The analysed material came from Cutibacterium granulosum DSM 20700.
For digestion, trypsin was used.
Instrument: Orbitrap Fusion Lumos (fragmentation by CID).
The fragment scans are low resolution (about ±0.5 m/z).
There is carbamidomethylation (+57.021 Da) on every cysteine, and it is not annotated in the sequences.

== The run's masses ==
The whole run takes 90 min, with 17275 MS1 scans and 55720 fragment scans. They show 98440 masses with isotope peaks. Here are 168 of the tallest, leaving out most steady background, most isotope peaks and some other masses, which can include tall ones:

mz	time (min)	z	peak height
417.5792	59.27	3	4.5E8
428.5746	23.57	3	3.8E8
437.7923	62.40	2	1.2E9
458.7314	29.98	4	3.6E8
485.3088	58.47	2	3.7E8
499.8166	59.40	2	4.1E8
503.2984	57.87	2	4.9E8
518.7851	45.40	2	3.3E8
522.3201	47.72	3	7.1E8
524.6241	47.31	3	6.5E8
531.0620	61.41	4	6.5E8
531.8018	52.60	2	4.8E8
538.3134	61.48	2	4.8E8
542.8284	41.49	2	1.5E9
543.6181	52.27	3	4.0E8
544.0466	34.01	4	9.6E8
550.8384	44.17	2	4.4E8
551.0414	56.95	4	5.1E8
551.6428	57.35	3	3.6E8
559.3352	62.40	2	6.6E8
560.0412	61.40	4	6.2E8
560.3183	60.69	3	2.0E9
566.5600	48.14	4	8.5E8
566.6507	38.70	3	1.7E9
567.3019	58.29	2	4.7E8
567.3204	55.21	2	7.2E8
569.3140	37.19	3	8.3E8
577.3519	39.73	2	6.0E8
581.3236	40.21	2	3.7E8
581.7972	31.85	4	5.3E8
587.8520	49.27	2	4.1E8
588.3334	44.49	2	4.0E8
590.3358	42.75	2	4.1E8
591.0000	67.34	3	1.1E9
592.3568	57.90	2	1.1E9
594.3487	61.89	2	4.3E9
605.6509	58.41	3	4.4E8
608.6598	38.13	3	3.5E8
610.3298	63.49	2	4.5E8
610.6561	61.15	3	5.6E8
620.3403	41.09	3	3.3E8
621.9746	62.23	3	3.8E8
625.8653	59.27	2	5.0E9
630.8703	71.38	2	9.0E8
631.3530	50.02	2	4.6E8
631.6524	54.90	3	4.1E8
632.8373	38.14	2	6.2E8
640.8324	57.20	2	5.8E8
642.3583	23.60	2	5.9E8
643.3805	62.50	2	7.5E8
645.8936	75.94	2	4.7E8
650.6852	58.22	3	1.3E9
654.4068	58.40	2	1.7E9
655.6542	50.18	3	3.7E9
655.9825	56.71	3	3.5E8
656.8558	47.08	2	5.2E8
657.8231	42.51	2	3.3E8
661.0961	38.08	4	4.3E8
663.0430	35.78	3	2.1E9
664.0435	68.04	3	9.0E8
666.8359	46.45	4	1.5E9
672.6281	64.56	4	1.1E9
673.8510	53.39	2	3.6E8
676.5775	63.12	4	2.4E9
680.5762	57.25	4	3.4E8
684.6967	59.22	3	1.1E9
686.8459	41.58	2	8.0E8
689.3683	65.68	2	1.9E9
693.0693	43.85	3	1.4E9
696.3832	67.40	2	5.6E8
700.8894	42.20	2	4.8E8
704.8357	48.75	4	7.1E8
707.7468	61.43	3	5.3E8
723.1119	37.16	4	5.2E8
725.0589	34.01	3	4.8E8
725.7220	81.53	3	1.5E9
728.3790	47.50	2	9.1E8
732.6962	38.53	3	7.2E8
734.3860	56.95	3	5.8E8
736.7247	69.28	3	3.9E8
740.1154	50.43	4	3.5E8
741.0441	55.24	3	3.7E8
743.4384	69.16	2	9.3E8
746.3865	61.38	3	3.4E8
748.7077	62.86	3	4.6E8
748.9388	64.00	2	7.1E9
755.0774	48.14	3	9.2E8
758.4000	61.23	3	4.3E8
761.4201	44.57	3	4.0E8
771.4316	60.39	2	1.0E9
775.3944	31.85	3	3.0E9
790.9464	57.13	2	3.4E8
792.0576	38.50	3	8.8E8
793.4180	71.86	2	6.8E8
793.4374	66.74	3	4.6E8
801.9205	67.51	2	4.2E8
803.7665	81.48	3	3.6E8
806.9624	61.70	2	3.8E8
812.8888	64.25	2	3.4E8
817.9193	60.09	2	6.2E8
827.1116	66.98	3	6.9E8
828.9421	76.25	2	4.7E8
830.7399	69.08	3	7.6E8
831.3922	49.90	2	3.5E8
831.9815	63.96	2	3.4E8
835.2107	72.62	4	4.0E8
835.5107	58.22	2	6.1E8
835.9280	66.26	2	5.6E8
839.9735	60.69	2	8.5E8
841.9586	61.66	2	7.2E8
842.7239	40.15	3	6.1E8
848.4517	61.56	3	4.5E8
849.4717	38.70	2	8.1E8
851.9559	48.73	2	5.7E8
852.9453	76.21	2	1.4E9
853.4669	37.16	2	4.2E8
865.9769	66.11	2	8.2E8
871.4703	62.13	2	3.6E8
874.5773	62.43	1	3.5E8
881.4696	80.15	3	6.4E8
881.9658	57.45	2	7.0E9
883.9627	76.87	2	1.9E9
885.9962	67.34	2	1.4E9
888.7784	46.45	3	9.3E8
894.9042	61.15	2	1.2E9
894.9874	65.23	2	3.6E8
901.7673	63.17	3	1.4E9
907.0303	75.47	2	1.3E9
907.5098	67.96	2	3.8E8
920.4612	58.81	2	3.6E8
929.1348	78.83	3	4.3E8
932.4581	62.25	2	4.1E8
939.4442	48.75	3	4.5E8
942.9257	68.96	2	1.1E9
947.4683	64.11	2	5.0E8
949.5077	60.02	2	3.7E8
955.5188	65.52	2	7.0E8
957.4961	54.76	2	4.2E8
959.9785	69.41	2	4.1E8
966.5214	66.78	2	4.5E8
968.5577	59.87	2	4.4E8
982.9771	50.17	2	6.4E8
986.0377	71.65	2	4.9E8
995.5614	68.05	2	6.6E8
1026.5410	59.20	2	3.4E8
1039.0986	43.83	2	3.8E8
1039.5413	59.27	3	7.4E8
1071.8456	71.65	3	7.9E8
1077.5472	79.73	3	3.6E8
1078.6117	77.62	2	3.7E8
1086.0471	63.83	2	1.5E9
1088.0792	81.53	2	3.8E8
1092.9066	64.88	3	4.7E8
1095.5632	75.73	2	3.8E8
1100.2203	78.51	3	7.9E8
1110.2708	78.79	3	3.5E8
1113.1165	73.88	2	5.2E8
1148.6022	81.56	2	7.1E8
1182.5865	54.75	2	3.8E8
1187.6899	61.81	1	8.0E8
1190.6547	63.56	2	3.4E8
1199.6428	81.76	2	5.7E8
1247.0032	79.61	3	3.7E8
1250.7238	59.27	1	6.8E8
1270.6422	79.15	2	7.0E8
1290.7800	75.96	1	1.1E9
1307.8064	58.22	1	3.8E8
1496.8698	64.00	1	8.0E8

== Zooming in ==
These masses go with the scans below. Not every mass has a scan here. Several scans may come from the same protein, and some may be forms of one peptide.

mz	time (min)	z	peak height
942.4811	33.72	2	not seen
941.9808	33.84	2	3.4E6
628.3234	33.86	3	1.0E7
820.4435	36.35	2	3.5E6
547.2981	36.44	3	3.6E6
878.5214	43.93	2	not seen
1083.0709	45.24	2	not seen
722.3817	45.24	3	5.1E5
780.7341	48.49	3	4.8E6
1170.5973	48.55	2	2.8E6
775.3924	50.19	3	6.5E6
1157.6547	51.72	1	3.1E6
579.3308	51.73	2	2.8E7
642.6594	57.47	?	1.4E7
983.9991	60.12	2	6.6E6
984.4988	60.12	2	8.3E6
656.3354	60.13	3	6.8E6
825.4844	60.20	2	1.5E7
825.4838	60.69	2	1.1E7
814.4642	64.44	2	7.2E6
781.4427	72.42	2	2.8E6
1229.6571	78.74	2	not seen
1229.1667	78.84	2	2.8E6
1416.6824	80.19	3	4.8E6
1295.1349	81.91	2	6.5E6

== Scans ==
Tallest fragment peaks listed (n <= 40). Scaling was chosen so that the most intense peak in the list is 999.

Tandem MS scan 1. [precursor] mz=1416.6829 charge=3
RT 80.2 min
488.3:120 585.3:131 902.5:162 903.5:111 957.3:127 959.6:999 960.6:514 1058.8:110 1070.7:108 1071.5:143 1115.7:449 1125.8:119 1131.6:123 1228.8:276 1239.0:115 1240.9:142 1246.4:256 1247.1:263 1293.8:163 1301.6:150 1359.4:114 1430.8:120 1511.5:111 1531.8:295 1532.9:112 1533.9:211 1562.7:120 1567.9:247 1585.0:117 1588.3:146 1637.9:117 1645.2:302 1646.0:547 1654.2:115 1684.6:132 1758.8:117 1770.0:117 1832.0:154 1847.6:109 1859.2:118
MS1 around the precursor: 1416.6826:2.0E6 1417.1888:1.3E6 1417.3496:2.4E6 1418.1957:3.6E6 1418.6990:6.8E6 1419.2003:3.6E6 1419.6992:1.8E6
Peak labels: y4 (488.3) | y8 (902.5) | y9 +G (959.6) | y10 +V (1058.8) | y11 +G (1115.7) | y12 +L (1228.8) | y14 +SD (1430.8) | y15 +T (1531.8) | y18 +TLI (1859.2) | b22²⁺ (1246.4) | b24²⁺ +LI (1359.4) | b30²⁺ (1645.2) | b19-H2O²⁺ (1071.5) | b23-H2O²⁺ (1293.8) | y8 isotope (903.5) | y9 isotope (960.6) | y15 isotope (1532.9)
Possible peptides:
1. GLAELLSSDHIDEDTWDDFETTLITSDLGVGPSTELVEK | 0.90
Protein: Signal recognition particle receptor FtsY (ftsY, A0A9X5LVK2)

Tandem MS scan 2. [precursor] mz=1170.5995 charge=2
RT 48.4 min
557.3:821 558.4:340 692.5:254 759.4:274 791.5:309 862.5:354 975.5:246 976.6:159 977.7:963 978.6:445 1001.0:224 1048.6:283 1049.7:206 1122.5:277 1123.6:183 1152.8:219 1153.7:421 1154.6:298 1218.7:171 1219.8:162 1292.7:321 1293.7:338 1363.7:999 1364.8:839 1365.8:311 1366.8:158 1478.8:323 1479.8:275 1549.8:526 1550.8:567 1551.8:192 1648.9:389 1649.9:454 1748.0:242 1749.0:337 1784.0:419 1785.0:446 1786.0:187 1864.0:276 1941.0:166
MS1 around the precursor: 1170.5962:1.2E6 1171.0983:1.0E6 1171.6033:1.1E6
Peak labels: y5 (557.3) | y7 +SD (759.4) | y9 +SE (975.5) | y10 +F (1122.5) | y12 +GL (1292.7) | y13 +A (1363.7) | y14 +D (1478.8) | y15 +A (1549.8) | y16 +V (1648.9) | y17 +V (1748.0) | b6 (692.5) | b7 +V (791.5) | b8 +A (862.5) | b9 +D (977.7) | b10 +A (1048.6) | b12 +GL (1218.7) | b17 (1784.0) | y5 isotope (558.4) | y9 isotope (976.6) | b9 isotope (978.6) | b10 isotope (1049.7) | y10 isotope (1123.6) | b12 isotope (1219.8) | y13 isotope (1364.8) | y14 isotope (1479.8) | y15 isotope (1550.8) | y16 isotope (1649.9) | b17 isotope (1785.0)
Possible peptides:
1. KIVHDVVADAGLFSESDGVEPR | 0.99
Protein: Jag (L860_06765, A0A9X5LU16)

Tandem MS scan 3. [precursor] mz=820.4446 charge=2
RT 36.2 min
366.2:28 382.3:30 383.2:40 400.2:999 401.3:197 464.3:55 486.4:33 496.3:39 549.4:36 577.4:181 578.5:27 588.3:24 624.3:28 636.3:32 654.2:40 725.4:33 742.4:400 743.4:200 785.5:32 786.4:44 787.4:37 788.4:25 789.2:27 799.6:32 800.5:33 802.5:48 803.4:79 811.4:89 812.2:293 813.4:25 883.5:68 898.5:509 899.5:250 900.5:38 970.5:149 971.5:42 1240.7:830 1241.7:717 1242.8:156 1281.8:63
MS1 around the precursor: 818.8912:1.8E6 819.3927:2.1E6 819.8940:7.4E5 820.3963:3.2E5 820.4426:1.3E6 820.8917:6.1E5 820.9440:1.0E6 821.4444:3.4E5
Peak labels: y3 +PQR (400.2) | y7 (742.4) | y9 +ID (970.5) | b4 (486.4) | b8 (898.5) | b12 (1240.7) | y3-H2O (382.3) | y3-NH3 (383.2) | y7-NH3 (725.4) | parent-H2O²⁺ (811.4) | parent-NH3²⁺ (812.2) | y3 isotope (401.3) | y7 isotope (743.4) | b8 isotope (899.5) | y9 isotope (971.5) | b12 isotope (1241.7)
Possible peptides:
1. LRSELAIDGVADPQR | 0.90
Protein: Signal recognition particle receptor FtsY (ftsY, A0A9X5LVK2)

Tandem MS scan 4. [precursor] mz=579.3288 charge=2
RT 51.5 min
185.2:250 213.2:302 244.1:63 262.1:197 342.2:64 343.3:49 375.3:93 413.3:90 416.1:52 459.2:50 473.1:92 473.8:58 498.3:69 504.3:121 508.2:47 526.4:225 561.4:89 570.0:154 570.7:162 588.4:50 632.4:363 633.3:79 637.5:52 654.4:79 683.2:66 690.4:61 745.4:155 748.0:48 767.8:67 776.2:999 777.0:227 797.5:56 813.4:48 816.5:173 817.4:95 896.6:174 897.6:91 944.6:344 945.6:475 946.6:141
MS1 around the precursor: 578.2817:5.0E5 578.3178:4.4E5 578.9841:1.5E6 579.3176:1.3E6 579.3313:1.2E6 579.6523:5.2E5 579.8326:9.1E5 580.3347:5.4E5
Peak labels: y2 +SR (262.1) | y3 +L (375.3) | y4 +E (504.3) | y5 +Q (632.4) | y6 +L (745.4) | y7 +A (816.5) | y8 +E (945.6) | y8²⁺ (473.1) | b2 +VL (213.2) | b3 +E (342.2) | b4 +A (413.3) | b5 +L (526.4) | b6 +Q (654.4) | b8 +EL (896.6) | y2-H2O (244.1) | b5-H2O (508.2) | b6-NH3 (637.5) | a2 (185.2) | a5 (498.3) | y5 isotope (633.3) | y7 isotope (817.4) | b8 isotope (897.6) | y8 isotope (946.6)
Possible peptides:
1. VLEALQELSR | 0.99
Protein: Jag (L860_06765, A0A9X5LU16)

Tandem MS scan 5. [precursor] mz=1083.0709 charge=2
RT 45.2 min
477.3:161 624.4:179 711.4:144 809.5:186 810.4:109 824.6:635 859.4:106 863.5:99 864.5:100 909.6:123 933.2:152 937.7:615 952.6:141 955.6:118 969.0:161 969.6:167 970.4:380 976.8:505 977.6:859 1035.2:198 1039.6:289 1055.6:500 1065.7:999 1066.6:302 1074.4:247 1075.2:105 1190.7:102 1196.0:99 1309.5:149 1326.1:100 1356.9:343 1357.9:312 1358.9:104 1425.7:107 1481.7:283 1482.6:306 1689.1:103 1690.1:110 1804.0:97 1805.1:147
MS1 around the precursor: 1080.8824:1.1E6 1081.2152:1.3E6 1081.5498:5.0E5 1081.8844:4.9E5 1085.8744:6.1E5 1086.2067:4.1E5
Peak labels: y9 (863.5) | y10 +L (976.8) | y14 (1356.9) | y19²⁺ (969.0) | b5 (624.4) | b7 +GK (809.5) | b9 +PA (977.6) | b16 (1689.1) | b17 +N[+0.9840] (1804.0) | y5 or b4-H2O (477.3) | parent-H2O²⁺ (1074.4) | b7 isotope (810.4) | y14 isotope (1357.9) | b16 isotope (1690.1)
Possible peptides:
1. LDHEEGKPAVILMVGVN[+0.9840]GTGK | 0.40
Protein: Signal recognition particle receptor FtsY (ftsY, A0A9X5LVK2), if the peptide is right

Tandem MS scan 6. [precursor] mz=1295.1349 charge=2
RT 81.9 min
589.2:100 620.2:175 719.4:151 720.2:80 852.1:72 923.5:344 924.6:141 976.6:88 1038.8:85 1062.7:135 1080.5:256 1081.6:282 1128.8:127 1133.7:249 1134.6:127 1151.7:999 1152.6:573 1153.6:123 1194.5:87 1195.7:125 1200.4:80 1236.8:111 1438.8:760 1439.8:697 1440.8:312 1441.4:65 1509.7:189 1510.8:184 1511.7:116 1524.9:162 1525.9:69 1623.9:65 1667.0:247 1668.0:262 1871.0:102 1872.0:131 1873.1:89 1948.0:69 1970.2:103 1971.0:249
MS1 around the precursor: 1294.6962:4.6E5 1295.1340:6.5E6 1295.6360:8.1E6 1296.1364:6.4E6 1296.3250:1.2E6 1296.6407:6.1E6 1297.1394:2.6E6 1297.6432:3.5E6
Peak labels: y6 (620.2) | y7 +V (719.4) | y9 +GF (923.5) | y12 +EAA (1194.5) | y14 +PF (1438.8) | y15 +A (1509.7) | b11 (1080.5) | b12 +A (1151.7) | b15 +PFE (1524.9) | b17 +AA (1667.0) | b19 +GF (1871.0) | b20 +V (1970.2) | y10-H2O (976.6) | b11-H2O (1062.7) | b12-H2O (1133.7) | y7 isotope (720.2) | y9 isotope (924.6) | b12-H2O isotope (1134.6) | b12 isotope (1152.6) | y14 isotope (1439.8) | y15 isotope (1510.8) | b15 isotope (1525.9) | b17 isotope (1668.0) | b19 isotope (1872.0)
Possible peptides:
1. LIGLGEGPDDLAPFEAAGFVDGLMGQ | 0.90
Protein: Signal recognition particle receptor FtsY (ftsY, A0A9X5LVK2)

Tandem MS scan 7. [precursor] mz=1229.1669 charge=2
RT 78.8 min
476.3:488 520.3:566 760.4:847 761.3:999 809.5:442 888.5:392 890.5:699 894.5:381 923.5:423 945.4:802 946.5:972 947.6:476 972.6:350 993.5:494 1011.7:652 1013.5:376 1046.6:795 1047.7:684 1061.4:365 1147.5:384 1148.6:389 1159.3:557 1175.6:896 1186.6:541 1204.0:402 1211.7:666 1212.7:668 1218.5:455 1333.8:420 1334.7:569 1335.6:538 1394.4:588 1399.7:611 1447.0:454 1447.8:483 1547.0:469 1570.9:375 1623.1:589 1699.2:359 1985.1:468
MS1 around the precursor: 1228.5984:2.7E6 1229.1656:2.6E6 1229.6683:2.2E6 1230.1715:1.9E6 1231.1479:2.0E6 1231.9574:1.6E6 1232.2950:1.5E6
Peak labels: y7 (760.4) | y8 +Q (888.5) | y9 +G (945.4) | y10 +T (1046.6) | y11 +T (1147.5) | y12 +A (1218.5) | y13 +D (1333.8) | y14 +L (1447.0) | b10 (1011.7) | b9-H2O (894.5) | y14 isotope (1447.8)
Possible peptides:
1. LASVSEVLLVLDATTGQN[+0.9840]GLTQAR | 0.40
2. LASVSEVLLVLDATTGQNGLTQ[+0.9840]AR | 0.30
Same sequence; the site is what is uncertain.
Protein: Signal recognition particle receptor FtsY (ftsY, A0A9X5LVK2), if the peptide is right

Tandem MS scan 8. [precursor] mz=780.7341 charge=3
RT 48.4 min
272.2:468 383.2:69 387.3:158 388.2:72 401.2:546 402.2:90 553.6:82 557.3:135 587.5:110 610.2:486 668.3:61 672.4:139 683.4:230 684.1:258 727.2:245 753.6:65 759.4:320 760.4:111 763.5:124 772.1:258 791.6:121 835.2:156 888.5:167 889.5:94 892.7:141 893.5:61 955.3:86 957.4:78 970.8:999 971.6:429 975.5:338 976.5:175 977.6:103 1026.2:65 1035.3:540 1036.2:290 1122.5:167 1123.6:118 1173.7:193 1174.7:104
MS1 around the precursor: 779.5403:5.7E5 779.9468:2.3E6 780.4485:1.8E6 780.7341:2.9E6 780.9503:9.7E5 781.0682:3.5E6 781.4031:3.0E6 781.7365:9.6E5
The same neutral mass as scan 2, in a different charge state and at about the same time. Recurring here: scan 2's y5, y7, y9 and y10.
Peak labels: y2 +PR (272.2) | y3 +E (401.2) | y5 +GV (557.3) | y6 +D (672.4) | y7 +S (759.4) | y8 +E (888.5) | y9 +S (975.5) | y10 +F (1122.5) | b11²⁺ (553.6) | b12²⁺ +L (610.2) | b13²⁺ +F (683.4) | b14²⁺ +S (727.2) | b16²⁺ +ES (835.2) | b17²⁺ +D (892.7) | b19²⁺ +GV (970.8) | b20²⁺ +E (1035.3) | y3-H2O (383.2) | y9-H2O (957.4) | b20-H2O²⁺ (1026.2) | a7 (763.5) | b7 or b15²⁺ (791.6) | y3 isotope (402.2) | y7 isotope (760.4) | y8 isotope (889.5) | y9 isotope (976.5) | y10 isotope (1123.6)
Possible peptides:
1. KIVHDVVADAGLFSESDGVEPR | 0.99
Protein: Jag (L860_06765, A0A9X5LU16)

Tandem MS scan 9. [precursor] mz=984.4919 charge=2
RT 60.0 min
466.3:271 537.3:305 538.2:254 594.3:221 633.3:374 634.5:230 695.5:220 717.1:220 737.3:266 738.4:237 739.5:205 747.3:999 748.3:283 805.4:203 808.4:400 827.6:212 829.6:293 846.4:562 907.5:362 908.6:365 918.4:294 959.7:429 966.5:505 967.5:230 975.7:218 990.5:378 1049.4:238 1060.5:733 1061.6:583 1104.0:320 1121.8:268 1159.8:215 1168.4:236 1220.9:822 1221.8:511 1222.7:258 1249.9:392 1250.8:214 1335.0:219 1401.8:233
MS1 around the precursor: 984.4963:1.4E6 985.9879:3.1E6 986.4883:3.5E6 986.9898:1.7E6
Peak labels: y5 (633.3) | y6 +N (747.3) | y7 +V (846.4) | y9 +TL (1060.5) | y10 +V (1159.8) | y12 +EL (1401.8) | y14²⁺ +HD (827.6) | b6 (695.5) | b7 +L (808.4) | b8 +V (907.5) | b9-H2O (990.5) | y6 isotope (748.3) | y9 isotope (1061.6)
Possible peptides:
1. TVLHDELVTLVNPDMDR at M+1 | 0.90
Protein: Signal recognition particle receptor FtsY (ftsY, A0A9X5LVK2)

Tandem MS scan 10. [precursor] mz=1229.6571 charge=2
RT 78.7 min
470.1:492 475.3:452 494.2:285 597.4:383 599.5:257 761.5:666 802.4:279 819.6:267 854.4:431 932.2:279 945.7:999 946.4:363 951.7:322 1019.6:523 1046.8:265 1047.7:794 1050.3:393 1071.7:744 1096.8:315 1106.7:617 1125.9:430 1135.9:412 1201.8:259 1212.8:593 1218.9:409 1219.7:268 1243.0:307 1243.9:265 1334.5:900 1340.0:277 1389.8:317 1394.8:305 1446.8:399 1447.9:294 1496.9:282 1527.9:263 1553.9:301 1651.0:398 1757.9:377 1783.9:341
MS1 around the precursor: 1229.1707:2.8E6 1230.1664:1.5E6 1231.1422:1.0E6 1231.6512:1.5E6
Peak labels: y7 (761.5) | y9 +GQ (946.4) | y10 +T (1047.7) | y13 +DAT (1334.5) | y12-H2O (1201.8) | b11-H2O (1106.7) | a11 (1096.8)
Possible peptides:
1. LASVSEVLLVLDATTGQN[+0.9840]GLTQ[+0.9840]AR | 0.30
2. LASVSEVLLVLDATTGQ[+0.9840]N[+0.9840]GLTQAR | 0.30
Same sequence; the site is what is uncertain.
Protein: Signal recognition particle receptor FtsY (ftsY, A0A9X5LVK2), if the peptide is right

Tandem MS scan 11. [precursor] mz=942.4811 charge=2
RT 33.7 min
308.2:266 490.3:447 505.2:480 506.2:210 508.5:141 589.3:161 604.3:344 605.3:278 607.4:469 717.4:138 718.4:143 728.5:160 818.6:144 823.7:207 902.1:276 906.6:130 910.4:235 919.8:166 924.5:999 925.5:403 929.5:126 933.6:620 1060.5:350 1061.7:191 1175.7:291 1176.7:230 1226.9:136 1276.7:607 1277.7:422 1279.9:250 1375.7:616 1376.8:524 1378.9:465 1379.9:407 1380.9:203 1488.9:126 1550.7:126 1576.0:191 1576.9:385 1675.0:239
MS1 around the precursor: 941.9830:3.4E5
Peak labels: y5 (505.2) | y6 +V (604.3) | y7 +L (717.4) | y8 +T (818.6) | y10 +NQ (1060.5) | y11 +D (1175.7) | y12 +T (1276.7) | y13 +V (1375.7) | y14 +I (1488.9) | y15 +S (1576.0) | y16 +V (1675.0) | y17²⁺ +H (906.6) | b3 +AHV (308.2) | b5 +SI (508.5) | b6 +V (607.4) | b8 +TD (823.7) | b12 (1279.9) | b13 +V (1378.9) | b14²⁺ +G (718.4) | b15 +D (1550.7) | y9-NH3 (929.5) | b5-H2O (490.3) | b6-H2O (589.3) | y5 isotope (506.2) | y10 isotope (1061.7) | y11 isotope (1176.7) | y12 isotope (1277.7) | y13 isotope (1376.8) | b13 isotope (1379.9)
Possible peptides:
1. AHVSIVTDNQTLVGDEGK at M+1 | 0.99
Protein: Jag (L860_06765, A0A9X5LU16)

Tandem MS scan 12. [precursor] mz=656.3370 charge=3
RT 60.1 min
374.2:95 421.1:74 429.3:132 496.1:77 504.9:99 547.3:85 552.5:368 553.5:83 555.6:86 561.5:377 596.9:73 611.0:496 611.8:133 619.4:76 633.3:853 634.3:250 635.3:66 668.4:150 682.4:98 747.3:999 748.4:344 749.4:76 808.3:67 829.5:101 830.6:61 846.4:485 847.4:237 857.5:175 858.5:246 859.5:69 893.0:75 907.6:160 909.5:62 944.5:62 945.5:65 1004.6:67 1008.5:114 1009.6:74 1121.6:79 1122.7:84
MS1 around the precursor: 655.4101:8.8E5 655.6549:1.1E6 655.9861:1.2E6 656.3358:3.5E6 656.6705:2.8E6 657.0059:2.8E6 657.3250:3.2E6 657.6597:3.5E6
Peak labels: y3 +MDR (421.1) | y5 +PD (633.3) | y6 +N (747.3) | y6²⁺ (374.2) | y7 +V (846.4) | b7 (808.3) | b8 +V (907.6) | b9 +T (1008.5) | b9²⁺ (504.9) | b10 +L (1121.6) | b10²⁺ (561.5) | b11²⁺ +V (611.0) | y7-NH3 (829.5) | y5 isotope (634.3) | y6 isotope (748.4) | y7 isotope (847.4) | b9 isotope (1009.6)
Possible peptides:
1. TVLHDELVTLVNPDMDR | 0.90
Protein: Signal recognition particle receptor FtsY (ftsY, A0A9X5LVK2)

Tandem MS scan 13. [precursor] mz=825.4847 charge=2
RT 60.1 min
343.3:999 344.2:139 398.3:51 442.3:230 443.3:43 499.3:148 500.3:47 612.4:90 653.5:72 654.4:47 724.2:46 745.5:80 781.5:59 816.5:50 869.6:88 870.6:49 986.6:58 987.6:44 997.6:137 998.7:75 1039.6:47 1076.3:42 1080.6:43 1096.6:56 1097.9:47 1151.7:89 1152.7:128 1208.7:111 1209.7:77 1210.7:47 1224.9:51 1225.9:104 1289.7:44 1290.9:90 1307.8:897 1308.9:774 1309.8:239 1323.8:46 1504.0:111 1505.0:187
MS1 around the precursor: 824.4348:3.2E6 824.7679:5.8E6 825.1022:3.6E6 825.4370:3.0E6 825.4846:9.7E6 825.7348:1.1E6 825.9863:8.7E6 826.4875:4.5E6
Peak labels: y3 +PVK (343.3) | y4 +V (442.3) | y5 +G (499.3) | y6 +L (612.4) | y8 +QE (869.6) | y9 +Q (997.6) | y10 +V (1096.6) | y11 +Q (1224.9) | y12 +V (1323.8) | b7 (653.5) | b8 +Q (781.5) | b11 +QEL (1151.7) | b12 +G (1208.7) | b13 +V (1307.8) | b15 +PV (1504.0) | b13-H2O (1289.7) | b13-NH3 (1290.9) | a5 (398.3) | parent-H2O²⁺ (816.5) | y4 isotope (443.3) | y5 isotope (500.3) | y8 isotope (870.6) | y9 isotope (998.7) | b12 isotope (1209.7) | b13 isotope (1308.9)
Possible peptides:
1. GGIVVQVQQELGVPVK | 0.99
Protein: Signal recognition particle receptor FtsY (ftsY, A0A9X5LVK2)

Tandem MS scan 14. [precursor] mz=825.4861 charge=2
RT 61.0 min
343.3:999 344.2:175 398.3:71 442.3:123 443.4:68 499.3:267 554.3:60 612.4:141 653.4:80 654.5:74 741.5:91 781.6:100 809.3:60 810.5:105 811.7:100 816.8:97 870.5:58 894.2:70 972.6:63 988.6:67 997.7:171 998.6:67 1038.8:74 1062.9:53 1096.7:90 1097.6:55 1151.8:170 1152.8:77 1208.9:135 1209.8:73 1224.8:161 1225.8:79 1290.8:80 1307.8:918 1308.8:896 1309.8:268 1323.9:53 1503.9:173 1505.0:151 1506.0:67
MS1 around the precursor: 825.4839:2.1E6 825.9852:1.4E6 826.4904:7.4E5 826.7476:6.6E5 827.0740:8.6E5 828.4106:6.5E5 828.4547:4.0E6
The same precursor as scan 13. Shared peaks include scan 13's y3, y4, y5, y6, y9, y10, y11 and y12.
Peak labels: y3 +PVK (343.3) | y4 +V (442.3) | y5 +G (499.3) | y6 +L (612.4) | y7 +E (741.5) | y9 +QQ (997.7) | y10 +V (1096.7) | y11 +Q (1224.8) | y12 +V (1323.9) | b6 (554.3) | b7 +V (653.4) | b8 +Q (781.6) | b10 +QE (1038.8) | b11 +L (1151.8) | b12 +G (1208.9) | b13 +V (1307.8) | b15 +PV (1503.9) | b13-NH3 (1290.8) | a5 (398.3) | parent-H2O²⁺ (816.8) | y9 isotope (998.6) | y10 isotope (1097.6) | b11 isotope (1152.8) | b12 isotope (1209.8) | y11 isotope (1225.8) | b13 isotope (1308.8) | b15 isotope (1505.0)
Possible peptides:
1. GGIVVQVQQELGVPVK | 0.99
Protein: Signal recognition particle receptor FtsY (ftsY, A0A9X5LVK2)

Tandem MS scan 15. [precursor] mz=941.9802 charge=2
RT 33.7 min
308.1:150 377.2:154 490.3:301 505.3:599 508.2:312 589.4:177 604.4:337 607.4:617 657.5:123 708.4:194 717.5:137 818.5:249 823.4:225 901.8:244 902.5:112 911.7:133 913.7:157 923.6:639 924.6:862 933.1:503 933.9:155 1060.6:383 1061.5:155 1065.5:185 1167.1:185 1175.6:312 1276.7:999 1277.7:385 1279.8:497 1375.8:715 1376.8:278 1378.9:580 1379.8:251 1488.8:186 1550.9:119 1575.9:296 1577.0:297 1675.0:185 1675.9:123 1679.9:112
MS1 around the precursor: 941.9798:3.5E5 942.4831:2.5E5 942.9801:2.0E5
Peak labels: y5 (505.3) | y6 +V (604.4) | y7 +L (717.5) | y8 +T (818.5) | y10 +NQ (1060.6) | y11 +D (1175.6) | y12 +T (1276.7) | y13 +V (1375.8) | y14 +I (1488.8) | y15 +S (1575.9) | y16 +V (1675.0) | b3 +AHV (308.1) | b5 +SI (508.2) | b6 +V (607.4) | b7 +T (708.4) | b8 +D (823.4) | b10 +NQ (1065.5) | b12 +TL (1279.8) | b13 +V (1378.9) | b15 +GD (1550.9) | b16 +E (1679.9) | b4-H2O (377.2) | b5-H2O (490.3) | b6-H2O (589.4) | parent-H2O²⁺ (933.1) | y10 isotope (1061.5) | y12 isotope (1277.7) | y13 isotope (1376.8) | b13 isotope (1379.8) | y15 isotope (1577.0) | y16 isotope (1675.9)
Possible peptides:
1. AHVSIVTDNQTLVGDEGK | 0.99
Protein: Jag (L860_06765, A0A9X5LU16)

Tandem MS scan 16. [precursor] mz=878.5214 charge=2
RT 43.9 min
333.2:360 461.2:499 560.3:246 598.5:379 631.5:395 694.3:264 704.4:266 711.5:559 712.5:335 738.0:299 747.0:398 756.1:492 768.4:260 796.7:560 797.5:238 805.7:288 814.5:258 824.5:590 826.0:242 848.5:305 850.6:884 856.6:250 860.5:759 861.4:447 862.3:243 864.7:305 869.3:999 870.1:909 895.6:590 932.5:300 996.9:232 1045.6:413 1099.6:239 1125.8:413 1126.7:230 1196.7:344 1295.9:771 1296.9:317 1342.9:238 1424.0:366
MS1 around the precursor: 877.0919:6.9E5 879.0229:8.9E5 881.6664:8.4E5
Peak labels: y3 +SVK (333.2) | y4 +Q (461.2) | y5 +V (560.3) | y6 +A (631.5) | y9 +ATE (932.5) | y10 +L (1045.6) | y13 +LAI (1342.9) | b5 (598.5) | b6 +I (711.5) | b7 +L (824.5) | b8 +A (895.6) | b10 +TE (1125.8) | b11 +A (1196.7) | b12 +V (1295.9) | b13 +Q (1424.0) | b14²⁺ +S (756.1) | b15²⁺ +V (805.7) | parent-H2O²⁺ (869.3) | b6 isotope (712.5) | b10 isotope (1126.7) | b12 isotope (1296.9)
Possible peptides:
1. RKELAILATEAVQSVK | 0.99
Protein: Jag (L860_06765, A0A9X5LU16)

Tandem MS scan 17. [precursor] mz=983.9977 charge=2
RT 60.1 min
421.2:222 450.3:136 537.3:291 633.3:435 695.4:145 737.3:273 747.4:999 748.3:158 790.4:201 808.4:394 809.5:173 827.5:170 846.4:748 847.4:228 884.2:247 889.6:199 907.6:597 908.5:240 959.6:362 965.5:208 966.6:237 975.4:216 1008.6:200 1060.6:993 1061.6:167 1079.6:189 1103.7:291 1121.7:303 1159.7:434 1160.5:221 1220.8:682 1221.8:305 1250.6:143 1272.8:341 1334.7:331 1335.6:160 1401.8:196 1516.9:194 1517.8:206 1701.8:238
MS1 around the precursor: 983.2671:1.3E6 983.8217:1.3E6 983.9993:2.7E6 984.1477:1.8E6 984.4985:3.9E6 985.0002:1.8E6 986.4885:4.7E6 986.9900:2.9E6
The same neutral mass as scan 12, in a different charge state and at about the same time. Recurring here: scan 12's b7, b8, b9, b10, y3, y5, y6 and y7.
Peak labels: y3 +MDR (421.2) | y5 +PD (633.3) | y6 +N (747.4) | y7 +V (846.4) | y8 +L (959.6) | y9 +T (1060.6) | y10 +V (1159.7) | y11 +L (1272.8) | y12 +E (1401.8) | y13 +D (1516.9) | y14²⁺ +H (827.5) | y15²⁺ +L (884.2) | b6 (695.4) | b7 +L (808.4) | b8 +V (907.6) | b9 +T (1008.6) | b10 +L (1121.7) | b11 +V (1220.8) | b12 +N (1334.7) | b7-H2O (790.4) | b8-H2O (889.6) | b10-H2O (1103.7) | y6 isotope (748.3) | b7 isotope (809.5) | y7 isotope (847.4) | b8 isotope (908.5) | y9 isotope (1061.6) | y10 isotope (1160.5) | b11 isotope (1221.8) | b12 isotope (1335.6) | y13 isotope (1517.8)
Possible peptides:
1. TVLHDELVTLVNPDMDR | 0.99
Protein: Signal recognition particle receptor FtsY (ftsY, A0A9X5LVK2)

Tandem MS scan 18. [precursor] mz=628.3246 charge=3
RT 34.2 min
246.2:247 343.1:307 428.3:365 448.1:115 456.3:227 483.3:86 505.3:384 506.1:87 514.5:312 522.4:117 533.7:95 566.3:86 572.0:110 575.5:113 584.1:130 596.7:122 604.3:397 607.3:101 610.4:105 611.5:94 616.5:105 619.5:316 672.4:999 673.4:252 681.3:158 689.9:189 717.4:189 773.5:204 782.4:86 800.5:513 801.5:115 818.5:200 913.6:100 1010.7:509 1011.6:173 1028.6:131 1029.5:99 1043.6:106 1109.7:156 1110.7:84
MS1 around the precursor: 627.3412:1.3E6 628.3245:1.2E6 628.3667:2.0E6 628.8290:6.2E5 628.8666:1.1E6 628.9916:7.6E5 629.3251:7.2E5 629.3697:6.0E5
Same neutral mass as scan 15, in a different charge state and at about the same time. Shared peaks include that scan's b6, y5, y6, y7 and y8.
Peak labels: y4 (448.1) | y5 +G (505.3) | y6 +V (604.3) | y7 +L (717.4) | y8 +T (818.5) | b6 (607.3) | b10²⁺ (533.7) | b11²⁺ +T (584.1) | b13²⁺ +LV (689.9) | y10-NH3 (1043.6) | y5 isotope (506.1)
Possible peptides:
1. AHVSIVTDNQTLVGDEGK | 0.90
Protein: Jag (L860_06765, A0A9X5LU16)

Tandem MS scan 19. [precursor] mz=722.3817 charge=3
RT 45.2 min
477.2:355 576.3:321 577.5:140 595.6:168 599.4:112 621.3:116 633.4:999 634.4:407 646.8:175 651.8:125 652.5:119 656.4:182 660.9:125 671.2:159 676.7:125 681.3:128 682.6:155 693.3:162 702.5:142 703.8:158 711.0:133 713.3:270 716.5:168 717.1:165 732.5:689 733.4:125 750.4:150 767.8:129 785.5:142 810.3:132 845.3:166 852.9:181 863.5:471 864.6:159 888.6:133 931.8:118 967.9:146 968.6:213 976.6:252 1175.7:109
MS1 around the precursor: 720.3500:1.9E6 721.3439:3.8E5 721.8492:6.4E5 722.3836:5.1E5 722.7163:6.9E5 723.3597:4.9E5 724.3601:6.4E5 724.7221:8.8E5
Peak labels: y5 (477.2) | y6 +V (576.3) | y7 +G (633.4) | y8 +V (732.5) | y9 +M (863.5) | y10 +L (976.6) | b6 (681.3) | b11²⁺ (595.6) | b12²⁺ +L (651.8) | b18³⁺ or y13-H2O²⁺ (621.3) | parent-H2O³⁺ (716.5) | y7 isotope (634.4) | y8 isotope (733.4) | y9 isotope (864.6)
Possible peptides:
1. LDHEEGKPAVILMVGVN[+0.9840]GTGK | 0.75
Protein: Signal recognition particle receptor FtsY (ftsY, A0A9X5LVK2), if the peptide is right

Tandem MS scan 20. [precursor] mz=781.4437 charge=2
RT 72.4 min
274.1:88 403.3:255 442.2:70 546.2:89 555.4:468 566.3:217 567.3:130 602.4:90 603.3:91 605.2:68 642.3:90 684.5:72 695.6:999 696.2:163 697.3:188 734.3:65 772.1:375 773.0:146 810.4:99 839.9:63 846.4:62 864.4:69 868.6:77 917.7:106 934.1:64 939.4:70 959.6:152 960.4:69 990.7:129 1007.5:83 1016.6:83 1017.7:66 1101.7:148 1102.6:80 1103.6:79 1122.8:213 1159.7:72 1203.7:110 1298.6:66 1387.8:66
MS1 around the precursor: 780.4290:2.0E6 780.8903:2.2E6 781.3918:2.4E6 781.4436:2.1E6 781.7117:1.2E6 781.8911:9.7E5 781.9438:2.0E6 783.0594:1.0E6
Peak labels: y6 (602.4) | y9 +DVT (917.7) | y10 +V (1016.6) | b5 (546.2) | b9 (960.4) | y13-NH3 (1298.6) | a14 (1387.8) | parent-H2O²⁺ (772.1)
Possible peptides:
1. VFAEVVDVTGVVLSK | 0.90
Protein: Signal recognition particle receptor FtsY (ftsY, A0A9X5LVK2)

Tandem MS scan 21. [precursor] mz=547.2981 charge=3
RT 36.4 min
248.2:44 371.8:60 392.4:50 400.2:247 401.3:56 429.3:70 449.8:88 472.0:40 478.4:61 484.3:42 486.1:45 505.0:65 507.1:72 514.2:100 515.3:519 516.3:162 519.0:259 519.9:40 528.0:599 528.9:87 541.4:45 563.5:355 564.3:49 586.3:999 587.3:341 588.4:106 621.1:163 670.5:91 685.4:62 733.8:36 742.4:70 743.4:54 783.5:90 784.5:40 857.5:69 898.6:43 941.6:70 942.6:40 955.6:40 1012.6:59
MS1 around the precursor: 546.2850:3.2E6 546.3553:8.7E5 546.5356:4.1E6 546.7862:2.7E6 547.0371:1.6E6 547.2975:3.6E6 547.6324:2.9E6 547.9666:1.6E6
Same neutral mass as scan 3, at another charge and at about the same time. The peaks in common include that scan's b8, y3 and y7.
Peak labels: y3 +PQR (400.2) | y4 +D (515.3) | y5 +A (586.3) | y6 +V (685.4) | y7 +G (742.4) | y7²⁺ (371.8) | y8 +D (857.5) | y8²⁺ (429.3) | b6 (670.5) | b7 +I (783.5) | b7²⁺ (392.4) | b8 +D (898.6) | b8²⁺ (449.8) | b9 +G (955.6) | b9²⁺ (478.4) | b10²⁺ +V (528.0) | b11²⁺ +A (563.5) | b12²⁺ +D (621.1) | b10-H2O²⁺ (519.0) | y3 isotope (401.3) | y4 isotope (516.3) | y5 isotope (587.3) | b7 isotope (784.5)
Possible peptides:
1. LRSELAIDGVADPQR | 0.99
Protein: Signal recognition particle receptor FtsY (ftsY, A0A9X5LVK2)

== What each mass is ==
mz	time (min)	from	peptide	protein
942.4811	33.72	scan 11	AHVSIVTDNQTLVGDEGK at M+1	Jag (A0A9X5LU16)
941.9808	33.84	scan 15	AHVSIVTDNQTLVGDEGK	Jag (A0A9X5LU16)
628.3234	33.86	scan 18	AHVSIVTDNQTLVGDEGK	Jag (A0A9X5LU16)
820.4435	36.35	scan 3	LRSELAIDGVADPQR	ftsY
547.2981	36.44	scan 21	LRSELAIDGVADPQR	ftsY
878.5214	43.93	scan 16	RKELAILATEAVQSVK	Jag (A0A9X5LU16)
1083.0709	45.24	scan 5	LDHEEGKPAVILMVGVN[+0.9840]GTGK (only a guess)	ftsY, if the peptide is right
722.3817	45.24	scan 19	LDHEEGKPAVILMVGVN[+0.9840]GTGK (uncertain)	ftsY, if the peptide is right
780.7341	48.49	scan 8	KIVHDVVADAGLFSESDGVEPR	Jag (A0A9X5LU16)
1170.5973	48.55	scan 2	KIVHDVVADAGLFSESDGVEPR	Jag (A0A9X5LU16)
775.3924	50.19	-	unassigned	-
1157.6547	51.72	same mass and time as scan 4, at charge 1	VLEALQELSR	Jag (A0A9X5LU16)
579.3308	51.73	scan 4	VLEALQELSR	Jag (A0A9X5LU16)
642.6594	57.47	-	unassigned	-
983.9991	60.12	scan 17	TVLHDELVTLVNPDMDR	ftsY
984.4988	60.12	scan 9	TVLHDELVTLVNPDMDR at M+1	ftsY
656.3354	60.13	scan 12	TVLHDELVTLVNPDMDR	ftsY
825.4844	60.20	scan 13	GGIVVQVQQELGVPVK	ftsY
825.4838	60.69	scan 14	GGIVVQVQQELGVPVK	ftsY
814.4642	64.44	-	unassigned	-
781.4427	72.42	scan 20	VFAEVVDVTGVVLSK	ftsY
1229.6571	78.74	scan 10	LASVSEVLLVLDATTGQN[+0.9840]GLTQ[+0.9840]AR (only a guess)	ftsY, if the peptide is right
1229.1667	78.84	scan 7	LASVSEVLLVLDATTGQN[+0.9840]GLTQAR (only a guess)	ftsY, if the peptide is right
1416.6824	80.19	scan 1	GLAELLSSDHIDEDTWDDFETTLITSDLGVGPSTELVEK	ftsY
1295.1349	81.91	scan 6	LIGLGEGPDDLAPFEAAGFVDGLMGQ	ftsY

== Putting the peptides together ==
- Scans 1, 3, 6, 9, 12, 13, 14, 17, 20 and 21: 6 peptides of Signal recognition particle receptor FtsY (ftsY, A0A9X5LVK2). These scans cover residues 114-167, 170-186, 335-349 and 356-397 of its 397 residues. Scans 5, 7, 10 and 19 may belong here too.
- Scans 2, 4, 8, 11, 15, 16 and 18: 4 peptides of Jag (L860_06765, A0A9X5LU16). These scans cover residues 103-130, 155-170 and 187-208 of its 219 residues.